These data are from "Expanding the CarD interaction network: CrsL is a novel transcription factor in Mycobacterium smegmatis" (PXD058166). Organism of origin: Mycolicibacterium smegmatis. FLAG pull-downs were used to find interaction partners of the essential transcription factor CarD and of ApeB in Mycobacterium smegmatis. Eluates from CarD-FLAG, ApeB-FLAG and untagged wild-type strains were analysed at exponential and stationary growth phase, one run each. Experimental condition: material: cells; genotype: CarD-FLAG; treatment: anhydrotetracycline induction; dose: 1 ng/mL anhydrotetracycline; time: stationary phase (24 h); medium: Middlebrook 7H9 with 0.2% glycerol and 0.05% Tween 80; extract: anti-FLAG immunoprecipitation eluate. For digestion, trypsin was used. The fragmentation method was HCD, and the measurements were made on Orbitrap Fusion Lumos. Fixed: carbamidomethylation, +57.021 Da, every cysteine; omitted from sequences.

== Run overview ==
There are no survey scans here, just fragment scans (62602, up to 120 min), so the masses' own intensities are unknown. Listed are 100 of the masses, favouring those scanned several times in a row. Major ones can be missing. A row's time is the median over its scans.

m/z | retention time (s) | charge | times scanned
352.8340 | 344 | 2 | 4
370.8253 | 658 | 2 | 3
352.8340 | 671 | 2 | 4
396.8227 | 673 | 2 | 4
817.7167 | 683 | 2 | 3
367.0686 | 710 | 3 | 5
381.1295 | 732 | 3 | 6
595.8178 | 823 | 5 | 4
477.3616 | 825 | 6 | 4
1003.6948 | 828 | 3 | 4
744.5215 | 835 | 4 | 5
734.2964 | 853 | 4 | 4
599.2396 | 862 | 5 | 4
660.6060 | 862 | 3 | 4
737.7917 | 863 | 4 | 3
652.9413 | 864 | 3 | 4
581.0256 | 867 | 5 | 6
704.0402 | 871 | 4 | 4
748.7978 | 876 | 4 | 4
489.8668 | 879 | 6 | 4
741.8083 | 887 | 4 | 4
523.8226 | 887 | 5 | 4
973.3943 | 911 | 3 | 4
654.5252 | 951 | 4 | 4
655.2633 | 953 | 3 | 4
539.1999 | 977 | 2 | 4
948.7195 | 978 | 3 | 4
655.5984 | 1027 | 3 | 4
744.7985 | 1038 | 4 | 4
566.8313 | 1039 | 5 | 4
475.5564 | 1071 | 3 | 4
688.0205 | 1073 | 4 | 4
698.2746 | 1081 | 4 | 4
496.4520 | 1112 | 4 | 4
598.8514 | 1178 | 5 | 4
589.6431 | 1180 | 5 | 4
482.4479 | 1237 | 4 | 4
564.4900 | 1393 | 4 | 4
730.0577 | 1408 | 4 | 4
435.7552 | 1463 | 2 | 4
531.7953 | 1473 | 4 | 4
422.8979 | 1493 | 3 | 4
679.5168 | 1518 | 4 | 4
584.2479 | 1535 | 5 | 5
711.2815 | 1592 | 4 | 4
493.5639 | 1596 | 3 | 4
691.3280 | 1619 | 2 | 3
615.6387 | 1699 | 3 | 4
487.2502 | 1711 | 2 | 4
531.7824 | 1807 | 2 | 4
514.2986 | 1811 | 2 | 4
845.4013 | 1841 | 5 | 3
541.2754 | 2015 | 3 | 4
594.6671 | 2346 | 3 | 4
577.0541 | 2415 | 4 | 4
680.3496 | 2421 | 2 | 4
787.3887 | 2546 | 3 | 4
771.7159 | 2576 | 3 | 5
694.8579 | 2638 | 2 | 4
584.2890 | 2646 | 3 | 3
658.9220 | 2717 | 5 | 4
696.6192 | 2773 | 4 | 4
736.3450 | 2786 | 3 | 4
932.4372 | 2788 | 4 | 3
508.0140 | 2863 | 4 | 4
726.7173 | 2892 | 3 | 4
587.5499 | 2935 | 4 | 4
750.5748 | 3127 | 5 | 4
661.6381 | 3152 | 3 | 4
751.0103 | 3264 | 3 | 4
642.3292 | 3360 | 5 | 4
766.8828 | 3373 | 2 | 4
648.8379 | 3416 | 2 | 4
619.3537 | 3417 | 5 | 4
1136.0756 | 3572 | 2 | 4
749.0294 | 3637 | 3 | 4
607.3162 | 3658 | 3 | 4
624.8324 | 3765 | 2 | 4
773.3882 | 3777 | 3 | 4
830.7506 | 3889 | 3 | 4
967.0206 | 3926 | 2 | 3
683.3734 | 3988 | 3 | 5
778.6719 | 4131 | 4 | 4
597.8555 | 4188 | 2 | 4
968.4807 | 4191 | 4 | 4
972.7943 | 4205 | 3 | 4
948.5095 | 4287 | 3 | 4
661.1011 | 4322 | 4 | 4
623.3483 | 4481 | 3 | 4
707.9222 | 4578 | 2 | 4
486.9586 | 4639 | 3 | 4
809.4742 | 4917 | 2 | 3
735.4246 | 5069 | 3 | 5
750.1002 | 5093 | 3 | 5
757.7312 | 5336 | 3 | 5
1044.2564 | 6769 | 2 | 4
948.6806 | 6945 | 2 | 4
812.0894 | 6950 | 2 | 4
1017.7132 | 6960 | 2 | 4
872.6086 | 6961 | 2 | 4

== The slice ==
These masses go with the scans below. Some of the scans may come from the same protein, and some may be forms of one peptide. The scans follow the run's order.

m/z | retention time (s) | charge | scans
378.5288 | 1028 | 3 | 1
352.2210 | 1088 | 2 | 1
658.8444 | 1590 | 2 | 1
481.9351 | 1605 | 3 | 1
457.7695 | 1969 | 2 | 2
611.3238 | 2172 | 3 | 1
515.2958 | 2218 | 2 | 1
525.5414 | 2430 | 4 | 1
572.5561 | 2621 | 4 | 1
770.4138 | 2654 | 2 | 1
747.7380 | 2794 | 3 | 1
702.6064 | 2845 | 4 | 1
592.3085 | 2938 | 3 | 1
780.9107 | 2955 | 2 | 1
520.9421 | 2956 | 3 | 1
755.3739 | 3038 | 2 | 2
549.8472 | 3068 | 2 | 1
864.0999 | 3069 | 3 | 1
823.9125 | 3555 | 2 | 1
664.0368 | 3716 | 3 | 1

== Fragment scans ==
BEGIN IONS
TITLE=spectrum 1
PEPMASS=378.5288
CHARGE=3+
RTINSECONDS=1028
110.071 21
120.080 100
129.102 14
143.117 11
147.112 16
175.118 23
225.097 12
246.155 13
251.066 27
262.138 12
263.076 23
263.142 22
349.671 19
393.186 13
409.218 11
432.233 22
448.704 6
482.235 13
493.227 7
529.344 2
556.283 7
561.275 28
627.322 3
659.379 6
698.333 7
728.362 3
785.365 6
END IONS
Candidate: unidentified

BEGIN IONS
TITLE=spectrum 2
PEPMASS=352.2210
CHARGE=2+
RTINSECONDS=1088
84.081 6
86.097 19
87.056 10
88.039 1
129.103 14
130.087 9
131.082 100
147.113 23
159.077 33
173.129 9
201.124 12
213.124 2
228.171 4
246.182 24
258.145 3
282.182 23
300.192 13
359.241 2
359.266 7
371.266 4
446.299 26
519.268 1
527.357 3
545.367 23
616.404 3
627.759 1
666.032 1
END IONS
Candidate: SAVSLVK
Conf.: firm
What each peak is: 131.082 [a2]; 159.077 [b2]; 446.299 [y4]; 246.182 [y2]; 545.367 [y5]; 147.113 [y1]; 86.097 [Imm-L/I]; 129.103 [y1-H2O]; 300.192 [y6-NH3 2+]; 201.124 [internal SL]; 130.087 [y1-NH3]; 173.129 [internal SL-CO]; 359.266 [y3]; 84.081 [Imm-K-NH3]; 228.171 [y2-H2O]; 616.404 [y6]; 258.145 [b3]; 527.357 [y5-H2O]

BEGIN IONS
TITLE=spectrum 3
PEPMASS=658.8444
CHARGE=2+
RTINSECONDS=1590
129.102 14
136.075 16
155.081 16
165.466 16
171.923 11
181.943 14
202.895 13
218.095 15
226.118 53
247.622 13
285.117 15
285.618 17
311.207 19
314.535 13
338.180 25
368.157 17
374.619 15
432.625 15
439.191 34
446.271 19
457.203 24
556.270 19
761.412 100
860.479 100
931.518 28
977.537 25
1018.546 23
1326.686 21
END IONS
Candidate: SGGPSAVTVDAVTR
Conf.: good
What each peak is: 761.412 [y7]; 860.479 [y8]; 439.191 [b6-H2O]; 931.518 [y9]; 457.203 [b6]; 1018.546 [y10]; 446.271 [y4]; 556.270 [b7]; 368.157 [b5-H2O]; 155.081 [internal GP]

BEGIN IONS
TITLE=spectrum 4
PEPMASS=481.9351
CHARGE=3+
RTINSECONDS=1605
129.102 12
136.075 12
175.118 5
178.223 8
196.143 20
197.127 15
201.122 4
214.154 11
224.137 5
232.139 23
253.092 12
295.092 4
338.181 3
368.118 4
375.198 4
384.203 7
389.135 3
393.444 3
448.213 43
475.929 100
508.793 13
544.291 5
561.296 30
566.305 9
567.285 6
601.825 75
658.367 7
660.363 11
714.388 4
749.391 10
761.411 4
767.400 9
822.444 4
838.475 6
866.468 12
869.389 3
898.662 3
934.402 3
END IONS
Candidate: QIADRVTVLSEGR
Conf.: firm
What each peak is: 475.929 [parent-H2O 3+]; 601.825 [y11 2+]; 448.213 [y4]; 561.296 [y5]; 232.139 [y2]; 508.793 [y9 2+]; 866.468 [b8-NH3]; 214.154 [a2]; 660.363 [y6]; 767.400 [b7-NH3]; 566.305 [y10 2+]; 658.367 [y12 2+]; 384.203 [b7-NH3 2+]; 567.285 [b5-NH3]; 224.137 [b2-H2O]; 175.118 [y1]; 201.122 [internal VT]; 761.411 [y7]

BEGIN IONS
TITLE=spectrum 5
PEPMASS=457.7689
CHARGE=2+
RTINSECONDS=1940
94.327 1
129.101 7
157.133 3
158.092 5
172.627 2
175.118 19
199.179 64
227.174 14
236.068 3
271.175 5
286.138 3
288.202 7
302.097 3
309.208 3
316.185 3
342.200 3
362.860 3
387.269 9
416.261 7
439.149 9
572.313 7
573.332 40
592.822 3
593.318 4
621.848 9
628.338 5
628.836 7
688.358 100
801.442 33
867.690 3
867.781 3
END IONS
Candidate: ILDGEVLR
Conf.: firm
What each peak is: 688.358 [y6]; 199.179 [a2]; 573.332 [y5]; 801.442 [y7]; 175.118 [y1]; 227.174 [b2]; 387.269 [y3]; 288.202 [y2]; 271.175 [y2-NH3]; 158.092 [y1-NH3]; 302.097 [internal DGE]; 342.200 [b3]; 286.138 [internal LDG]

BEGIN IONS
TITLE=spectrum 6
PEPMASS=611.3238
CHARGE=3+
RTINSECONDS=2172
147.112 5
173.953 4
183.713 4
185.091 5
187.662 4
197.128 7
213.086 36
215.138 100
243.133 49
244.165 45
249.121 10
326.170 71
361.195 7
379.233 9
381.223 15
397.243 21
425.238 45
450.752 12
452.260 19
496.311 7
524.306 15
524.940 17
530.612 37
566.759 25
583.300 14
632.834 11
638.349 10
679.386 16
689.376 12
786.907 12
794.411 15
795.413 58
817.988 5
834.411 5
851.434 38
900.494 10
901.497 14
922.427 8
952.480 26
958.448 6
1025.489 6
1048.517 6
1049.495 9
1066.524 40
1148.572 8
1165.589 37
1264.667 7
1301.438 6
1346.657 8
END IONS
Candidate: LEPDLVVNTGDNLAHPK
Conf.: firm
What each peak is: 215.138 [a2]; 326.170 [internal PDL]; 795.413 [y15 2+]; 243.133 [b2]; 425.238 [internal PDLV]; 244.165 [y2]; 1066.524 [y10]; 851.434 [y8]; 530.612 [y15 3+]; 1165.589 [y11]; 213.086 [internal PD]; 952.480 [y9]; 452.260 [y4]; 679.386 [y6]; 794.411 [y7]; 524.306 [internal PDLVV]; 381.223 [y3]; 583.300 [y11 2+]; 786.907 [y15-NH3 2+]; 689.376 [y13 2+]; 632.834 [y12 2+]; 638.349 [internal PDLVVN]; 1049.495 [y10-NH3]; 1148.572 [y11-NH3]; 1264.667 [y12]; 1048.517 [y10-H2O]; 834.411 [y8-NH3]; 147.112 [y1]; 185.091 [internal PD-CO]

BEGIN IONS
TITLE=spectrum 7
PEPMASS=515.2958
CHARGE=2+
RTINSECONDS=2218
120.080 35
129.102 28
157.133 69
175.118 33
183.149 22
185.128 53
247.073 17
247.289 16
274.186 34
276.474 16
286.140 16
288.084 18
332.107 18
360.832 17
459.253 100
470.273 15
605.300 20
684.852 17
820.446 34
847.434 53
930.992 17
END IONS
Candidate: unassigned

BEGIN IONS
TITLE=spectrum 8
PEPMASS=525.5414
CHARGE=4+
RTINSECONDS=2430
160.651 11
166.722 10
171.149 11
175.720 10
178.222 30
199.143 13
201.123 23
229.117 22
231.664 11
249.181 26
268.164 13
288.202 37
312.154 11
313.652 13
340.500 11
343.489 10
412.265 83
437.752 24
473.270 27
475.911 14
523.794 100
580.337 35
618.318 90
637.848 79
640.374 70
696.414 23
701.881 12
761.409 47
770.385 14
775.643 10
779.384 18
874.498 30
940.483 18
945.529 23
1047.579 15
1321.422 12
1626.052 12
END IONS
Candidate: GRVVLDGQDLTALSEKELR
Conf.: firm
What each peak is: 523.794 [y9 2+]; 412.265 [b4]; 637.848 [y11 2+]; 640.374 [b6]; 761.409 [y6]; 288.202 [y2]; 580.337 [y10 2+]; 874.498 [y7]; 473.270 [y8 2+]; 437.752 [y7 2+]; 945.529 [y8]; 201.123 [internal LS]; 229.117 [internal LD]; 779.384 [y14-NH3 2+]; 940.483 [b9]; 199.143 [internal VV]; 701.881 [y12 2+]; 171.149 [internal VV-CO]

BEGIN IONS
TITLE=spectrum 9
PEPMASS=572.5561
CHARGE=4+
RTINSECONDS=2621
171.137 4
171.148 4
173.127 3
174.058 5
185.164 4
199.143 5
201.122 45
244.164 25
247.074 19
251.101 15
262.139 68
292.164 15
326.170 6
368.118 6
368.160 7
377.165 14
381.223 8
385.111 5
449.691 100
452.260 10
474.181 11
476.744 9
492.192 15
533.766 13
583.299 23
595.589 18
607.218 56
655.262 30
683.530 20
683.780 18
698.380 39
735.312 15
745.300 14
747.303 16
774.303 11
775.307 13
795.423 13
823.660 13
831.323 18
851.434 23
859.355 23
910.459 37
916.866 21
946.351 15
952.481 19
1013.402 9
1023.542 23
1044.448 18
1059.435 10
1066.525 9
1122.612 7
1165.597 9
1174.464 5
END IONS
Compared with scan 6, the neutral mass is about 455.25 Da heavier. Shared peaks include that scan's y2, y3, y4, y8, y9, y10, y11 and y11 2+. Shifted by that mass: scan 6's b2 to 698.380 (b6 here).
Candidate: DLARLEPDLVVNTGDNLAHPK
Conf.: firm
What each peak is: 201.122 [a2]; 698.380 [b6]; 910.459 [b8]; 244.164 [y2]; 851.434 [y8]; 583.299 [y11 2+]; 1023.542 [b9]; 952.481 [y9]; 533.766 [y10 2+]; 452.260 [y4]; 1165.597 [y11]; 476.744 [y9 2+]; 1066.525 [y10]; 381.223 [y3]; 1122.612 [b10]; 326.170 [internal PDL]

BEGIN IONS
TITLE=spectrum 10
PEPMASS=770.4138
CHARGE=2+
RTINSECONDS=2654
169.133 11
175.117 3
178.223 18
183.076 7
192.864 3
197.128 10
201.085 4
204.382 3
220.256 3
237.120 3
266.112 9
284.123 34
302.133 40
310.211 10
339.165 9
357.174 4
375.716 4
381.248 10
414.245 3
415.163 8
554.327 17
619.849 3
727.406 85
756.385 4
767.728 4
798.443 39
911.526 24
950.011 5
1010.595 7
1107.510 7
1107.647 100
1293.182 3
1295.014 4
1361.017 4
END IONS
Candidate: EATMPVLAPGSTPLR
Conf.: firm
What each peak is: 1107.647 [y11]; 727.406 [y7]; 302.133 [b3]; 798.443 [y8]; 284.123 [b3-H2O]; 911.526 [y9]; 554.327 [y11 2+]; 169.133 [internal PV-CO]; 310.211 [internal PVL]; 381.248 [internal PVLA]; 197.128 [internal PV]; 415.163 [b4-H2O]; 183.076 [b2-H2O]; 1010.595 [y10]; 201.085 [b2]; 619.849 [y12 2+]; 175.117 [y1]

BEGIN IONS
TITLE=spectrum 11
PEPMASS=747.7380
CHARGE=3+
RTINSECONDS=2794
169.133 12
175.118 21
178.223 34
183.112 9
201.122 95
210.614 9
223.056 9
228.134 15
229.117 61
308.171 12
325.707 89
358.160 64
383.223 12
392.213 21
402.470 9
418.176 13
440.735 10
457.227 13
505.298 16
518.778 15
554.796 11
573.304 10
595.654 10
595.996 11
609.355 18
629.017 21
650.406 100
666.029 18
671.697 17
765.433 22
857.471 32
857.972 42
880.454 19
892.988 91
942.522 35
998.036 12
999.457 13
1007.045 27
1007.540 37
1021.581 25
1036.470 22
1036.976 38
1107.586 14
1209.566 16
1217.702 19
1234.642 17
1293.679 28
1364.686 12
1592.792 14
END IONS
Candidate: DLEVAGLHLSVAGVDDPHLKR
Conf.: firm
What each peak is: 650.406 [y5]; 201.122 [a2]; 892.988 [y17 2+]; 325.707 [y5 2+]; 358.160 [b3]; 229.117 [b2]; 857.972 [y16 2+ isotope]; 1007.540 [y19 2+ isotope]; 942.522 [y18 2+]; 857.471 [y16 2+]; 1293.679 [y12]; 1007.045 [y19 2+]; 765.433 [y6]; 175.118 [y1]; 880.454 [y7]; 671.697 [y19 3+]; 518.778 [y9 2+]; 228.134 [internal VAG]; 1107.586 [y10]; 457.227 [b4]; 383.223 [y6 2+]; 998.036 [y19-H2O 2+]; 308.171 [internal GLH]; 440.735 [y7 2+]

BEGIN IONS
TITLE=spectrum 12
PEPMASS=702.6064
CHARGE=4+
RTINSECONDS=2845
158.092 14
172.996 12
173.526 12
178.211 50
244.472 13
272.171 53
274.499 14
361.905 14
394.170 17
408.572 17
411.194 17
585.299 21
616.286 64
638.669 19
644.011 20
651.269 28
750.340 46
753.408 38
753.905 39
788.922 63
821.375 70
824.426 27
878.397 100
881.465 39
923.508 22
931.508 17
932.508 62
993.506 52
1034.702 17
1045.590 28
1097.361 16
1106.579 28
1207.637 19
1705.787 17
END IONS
Candidate: DRYDTVAGPANAAANLTLGLTHSPEPR
Conf.: good
What each peak is: 878.397 [b8]; 821.375 [b7]; 616.286 [b12 2+]; 788.922 [y15 2+]; 272.171 [y2]; 993.506 [y9]; 750.340 [b6]; 753.905 [y14 2+ isotope]; 881.465 [y17 2+]; 753.408 [y14 2+]; 1106.579 [y10]; 651.269 [b5]; 585.299 [y5]; 644.011 [y19 3+]; 1207.637 [y11]; 411.194 [b7 2+]; 158.092 [y1-NH3]

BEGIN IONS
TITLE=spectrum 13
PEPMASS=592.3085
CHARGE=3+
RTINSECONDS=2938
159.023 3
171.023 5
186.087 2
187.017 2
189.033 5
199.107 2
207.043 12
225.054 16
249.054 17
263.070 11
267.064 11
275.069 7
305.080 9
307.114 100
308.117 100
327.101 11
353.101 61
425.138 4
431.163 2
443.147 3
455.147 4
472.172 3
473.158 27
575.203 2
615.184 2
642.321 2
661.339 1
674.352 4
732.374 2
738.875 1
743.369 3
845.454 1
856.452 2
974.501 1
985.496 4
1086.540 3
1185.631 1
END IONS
Candidate: ANIEYPLEIAGWDRK
Conf.: good
What each peak is: 674.352 [y11 2+]; 186.087 [b2]; 732.374 [y6]; 661.339 [y5]; 974.501 [y8]; 845.454 [y7]; 738.875 [y12 2+]

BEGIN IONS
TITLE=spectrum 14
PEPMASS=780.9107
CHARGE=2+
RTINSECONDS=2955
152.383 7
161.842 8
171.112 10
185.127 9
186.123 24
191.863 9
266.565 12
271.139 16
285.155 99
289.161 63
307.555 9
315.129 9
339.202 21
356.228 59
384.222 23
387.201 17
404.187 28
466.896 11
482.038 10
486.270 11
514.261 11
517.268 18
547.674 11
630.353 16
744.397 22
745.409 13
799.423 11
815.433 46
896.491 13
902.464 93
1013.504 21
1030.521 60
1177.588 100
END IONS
Candidate: LGNVFQSANLLDNR
Conf.: firm
What each peak is: 1177.588 [y10]; 285.155 [b3]; 902.464 [y8]; 289.161 [y2]; 1030.521 [y9]; 356.228 [a4]; 815.433 [y7]; 404.187 [y3]; 384.222 [b4]; 744.397 [y6]; 1013.504 [y9-NH3]; 517.268 [y4]; 271.139 [internal GNV]; 630.353 [y5]; 514.261 [b5-NH3]; 171.112 [b2]

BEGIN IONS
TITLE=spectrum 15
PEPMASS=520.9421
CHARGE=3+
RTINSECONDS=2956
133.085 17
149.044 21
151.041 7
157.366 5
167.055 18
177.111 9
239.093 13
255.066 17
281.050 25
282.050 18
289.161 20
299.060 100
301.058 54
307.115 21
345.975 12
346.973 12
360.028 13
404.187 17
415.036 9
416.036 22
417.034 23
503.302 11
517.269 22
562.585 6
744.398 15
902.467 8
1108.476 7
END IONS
The same neutral mass as scan 14, in a different charge state and at about the same time. Shared peaks include that scan's y2, y3, y4, y6 and y8.
Candidate: LGNVFQSANLLDNR
Conf.: good
What each peak is: 517.269 [y4]; 289.161 [y2]; 404.187 [y3]; 744.398 [y6]; 902.467 [y8]

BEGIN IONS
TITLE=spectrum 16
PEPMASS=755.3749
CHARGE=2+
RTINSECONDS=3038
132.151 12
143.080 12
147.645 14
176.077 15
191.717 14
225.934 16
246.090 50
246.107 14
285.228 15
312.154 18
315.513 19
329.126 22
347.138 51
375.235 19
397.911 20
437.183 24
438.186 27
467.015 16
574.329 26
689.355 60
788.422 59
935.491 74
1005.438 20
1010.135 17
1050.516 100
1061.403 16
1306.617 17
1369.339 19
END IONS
Candidate: MNTLDFVDQASLR
Conf.: firm
What each peak is: 1050.516 [y9]; 935.491 [y8]; 689.355 [y6]; 788.422 [y7]; 347.138 [b3]; 246.090 [b2]; 574.329 [y5]; 329.126 [b3-H2O]; 375.235 [y3]

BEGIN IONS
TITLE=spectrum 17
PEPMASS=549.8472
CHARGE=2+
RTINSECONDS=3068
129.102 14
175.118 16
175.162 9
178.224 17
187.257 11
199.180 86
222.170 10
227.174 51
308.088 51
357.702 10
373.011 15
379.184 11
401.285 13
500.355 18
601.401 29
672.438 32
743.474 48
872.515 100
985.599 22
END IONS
Candidate: LLEAATVLLR
Conf.: firm
What each peak is: 872.515 [y8]; 199.180 [a2]; 227.174 [b2]; 743.474 [y7]; 672.438 [y6]; 601.401 [y5]; 985.599 [y9]; 500.355 [y4]; 175.118 [y1]; 401.285 [y3]

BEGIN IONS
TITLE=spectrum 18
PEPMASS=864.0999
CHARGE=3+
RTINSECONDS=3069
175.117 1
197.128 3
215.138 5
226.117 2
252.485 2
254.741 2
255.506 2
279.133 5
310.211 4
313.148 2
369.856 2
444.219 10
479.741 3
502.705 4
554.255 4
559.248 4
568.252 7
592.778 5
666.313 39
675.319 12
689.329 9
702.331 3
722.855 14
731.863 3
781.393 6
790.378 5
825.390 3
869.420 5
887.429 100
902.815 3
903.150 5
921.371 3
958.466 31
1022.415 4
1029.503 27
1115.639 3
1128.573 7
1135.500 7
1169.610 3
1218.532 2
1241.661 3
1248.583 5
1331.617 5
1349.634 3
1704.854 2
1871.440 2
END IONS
Candidate: FCCRPEATLLTLVAAPTGGGNAGTR
Conf.: firm
What each peak is: 887.429 [y10]; 666.313 [b11-H2O 2+]; 958.466 [y11]; 1029.503 [y12]; 722.855 [b12-H2O 2+]; 675.319 [b11 2+]; 444.219 [y10 2+]; 689.329 [y8]; 568.252 [b9 2+]; 1128.573 [y13]; 1135.500 [b9]; 781.393 [b13 2+]; 1248.583 [b10]; 1331.617 [b11-H2O]; 790.378 [y9]; 215.138 [internal TL]; 869.420 [y10-H2O]; 1022.415 [b8]; 502.705 [b8-H2O 2+]; 559.248 [b9-H2O 2+]; 731.863 [b12 2+]; 921.371 [b7]; 1349.634 [b11]; 479.741 [y11 2+]; 1241.661 [y14]; 197.128 [internal TL-H2O]; 313.148 [internal PTGG]; 175.117 [y1]

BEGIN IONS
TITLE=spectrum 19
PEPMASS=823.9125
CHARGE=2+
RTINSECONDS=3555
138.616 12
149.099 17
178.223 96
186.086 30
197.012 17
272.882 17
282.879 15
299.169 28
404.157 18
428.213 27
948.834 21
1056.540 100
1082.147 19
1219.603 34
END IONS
Candidate: ANIEYPLEIAGWDR
Conf.: good
What each peak is: 1056.540 [y9]; 1219.603 [y10]; 186.086 [b2]; 299.169 [b3]; 428.213 [b4]

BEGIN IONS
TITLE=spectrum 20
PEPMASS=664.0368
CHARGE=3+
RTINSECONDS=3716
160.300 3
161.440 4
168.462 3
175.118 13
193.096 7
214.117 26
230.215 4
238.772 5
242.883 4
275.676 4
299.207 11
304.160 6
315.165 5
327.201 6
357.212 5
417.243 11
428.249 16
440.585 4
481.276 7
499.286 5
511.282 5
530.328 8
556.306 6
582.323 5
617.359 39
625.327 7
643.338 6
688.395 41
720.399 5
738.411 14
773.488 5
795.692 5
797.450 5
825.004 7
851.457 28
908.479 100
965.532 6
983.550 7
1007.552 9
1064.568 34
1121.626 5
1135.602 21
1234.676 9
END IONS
Candidate: AAAITAGSLVAGVGYASLIER
Conf.: firm
What each peak is: 908.479 [y8]; 688.395 [y6]; 617.359 [y5]; 1064.568 [y10]; 851.457 [y7]; 214.117 [b3]; 1135.602 [y11]; 428.249 [b5]; 738.411 [b9-H2O]; 175.118 [y1]; 417.243 [y3]; 299.207 [a4]; 1007.552 [y9]; 1234.676 [y12]; 530.328 [y4]; 481.276 [b6-H2O]; 983.550 [b12]; 625.327 [b8-H2O]; 327.201 [b4]; 556.306 [b7]; 643.338 [b8]; 965.532 [b12-H2O]; 304.160 [y2]; 499.286 [b6]; 1121.626 [b14-H2O]; 357.212 [internal AAIT]

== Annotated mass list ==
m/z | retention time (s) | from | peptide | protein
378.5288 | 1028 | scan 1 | not assigned | -
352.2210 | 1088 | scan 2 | SAVSLVK | Secreted protein (A0R5I4)
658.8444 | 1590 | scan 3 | SGGPSAVTVDAVTR | Transcriptional regulator, TetR family protein (A0QSC4)
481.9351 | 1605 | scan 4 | QIADRVTVLSEGR | ABC transporter ATP-binding protein (A0QWT4)
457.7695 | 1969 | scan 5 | ILDGEVLR | ABC transporter ATP-binding protein (A0QWT4)
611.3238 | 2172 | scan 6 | LEPDLVVNTGDNLAHPK | Secreted protein (A0R5I4)
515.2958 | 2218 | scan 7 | not assigned | -
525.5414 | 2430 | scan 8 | GRVVLDGQDLTALSEKELR | ABC transporter ATP-binding protein (A0QWT4)
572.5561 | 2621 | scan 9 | DLARLEPDLVVNTGDNLAHPK | Secreted protein (A0R5I4)
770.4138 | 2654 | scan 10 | EATMPVLAPGSTPLR | Secreted protein (A0R5I4)
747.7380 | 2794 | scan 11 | DLEVAGLHLSVAGVDDPHLKR | Secreted protein (A0R5I4)
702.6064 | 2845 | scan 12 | DRYDTVAGPANAAANLTLGLTHSPEPR | Secreted protein (A0R5I4)
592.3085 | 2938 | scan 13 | ANIEYPLEIAGWDRK | ABC transporter ATP-binding protein (A0QWT4)
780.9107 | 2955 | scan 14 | LGNVFQSANLLDNR | ABC transporter ATP-binding protein (A0QWT4)
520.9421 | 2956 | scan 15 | LGNVFQSANLLDNR | ABC transporter ATP-binding protein (A0QWT4)
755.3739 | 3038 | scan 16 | MNTLDFVDQASLR | rplS
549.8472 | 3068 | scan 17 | LLEAATVLLR | Transcriptional regulator, TetR family protein (A0QSC4)
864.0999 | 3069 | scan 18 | FCCRPEATLLTLVAAPTGGGNAGTR | Secreted protein (A0R5I4)
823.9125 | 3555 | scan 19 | ANIEYPLEIAGWDR | ABC transporter ATP-binding protein (A0QWT4)
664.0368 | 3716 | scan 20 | AAAITAGSLVAGVGYASLIER | Secreted protein (A0R5I4)

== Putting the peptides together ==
- Scans 2, 6, 9, 10, 11, 12, 18 and 20: 8 peptides of Secreted protein (MSMEG_6202, A0R5I4). These scans cover residues 2-8, 20-40, 47-61, 83-103, 176-223 and 293-317 of its 328 residues.
- Scans 3 and 17: 2 peptides of Transcriptional regulator, TetR family protein (MSMEG_1430, A0QSC4). These scans cover residues 17-40 of its 211 residues.
- Scans 4, 5, 8, 13, 14, 15 and 19: 6 peptides of ABC transporter ATP-binding protein (MSMEG_3056, A0QWT4). These scans cover residues 58-76, 82-95, 99-113, 204-216 and 277-284 of its 331 residues.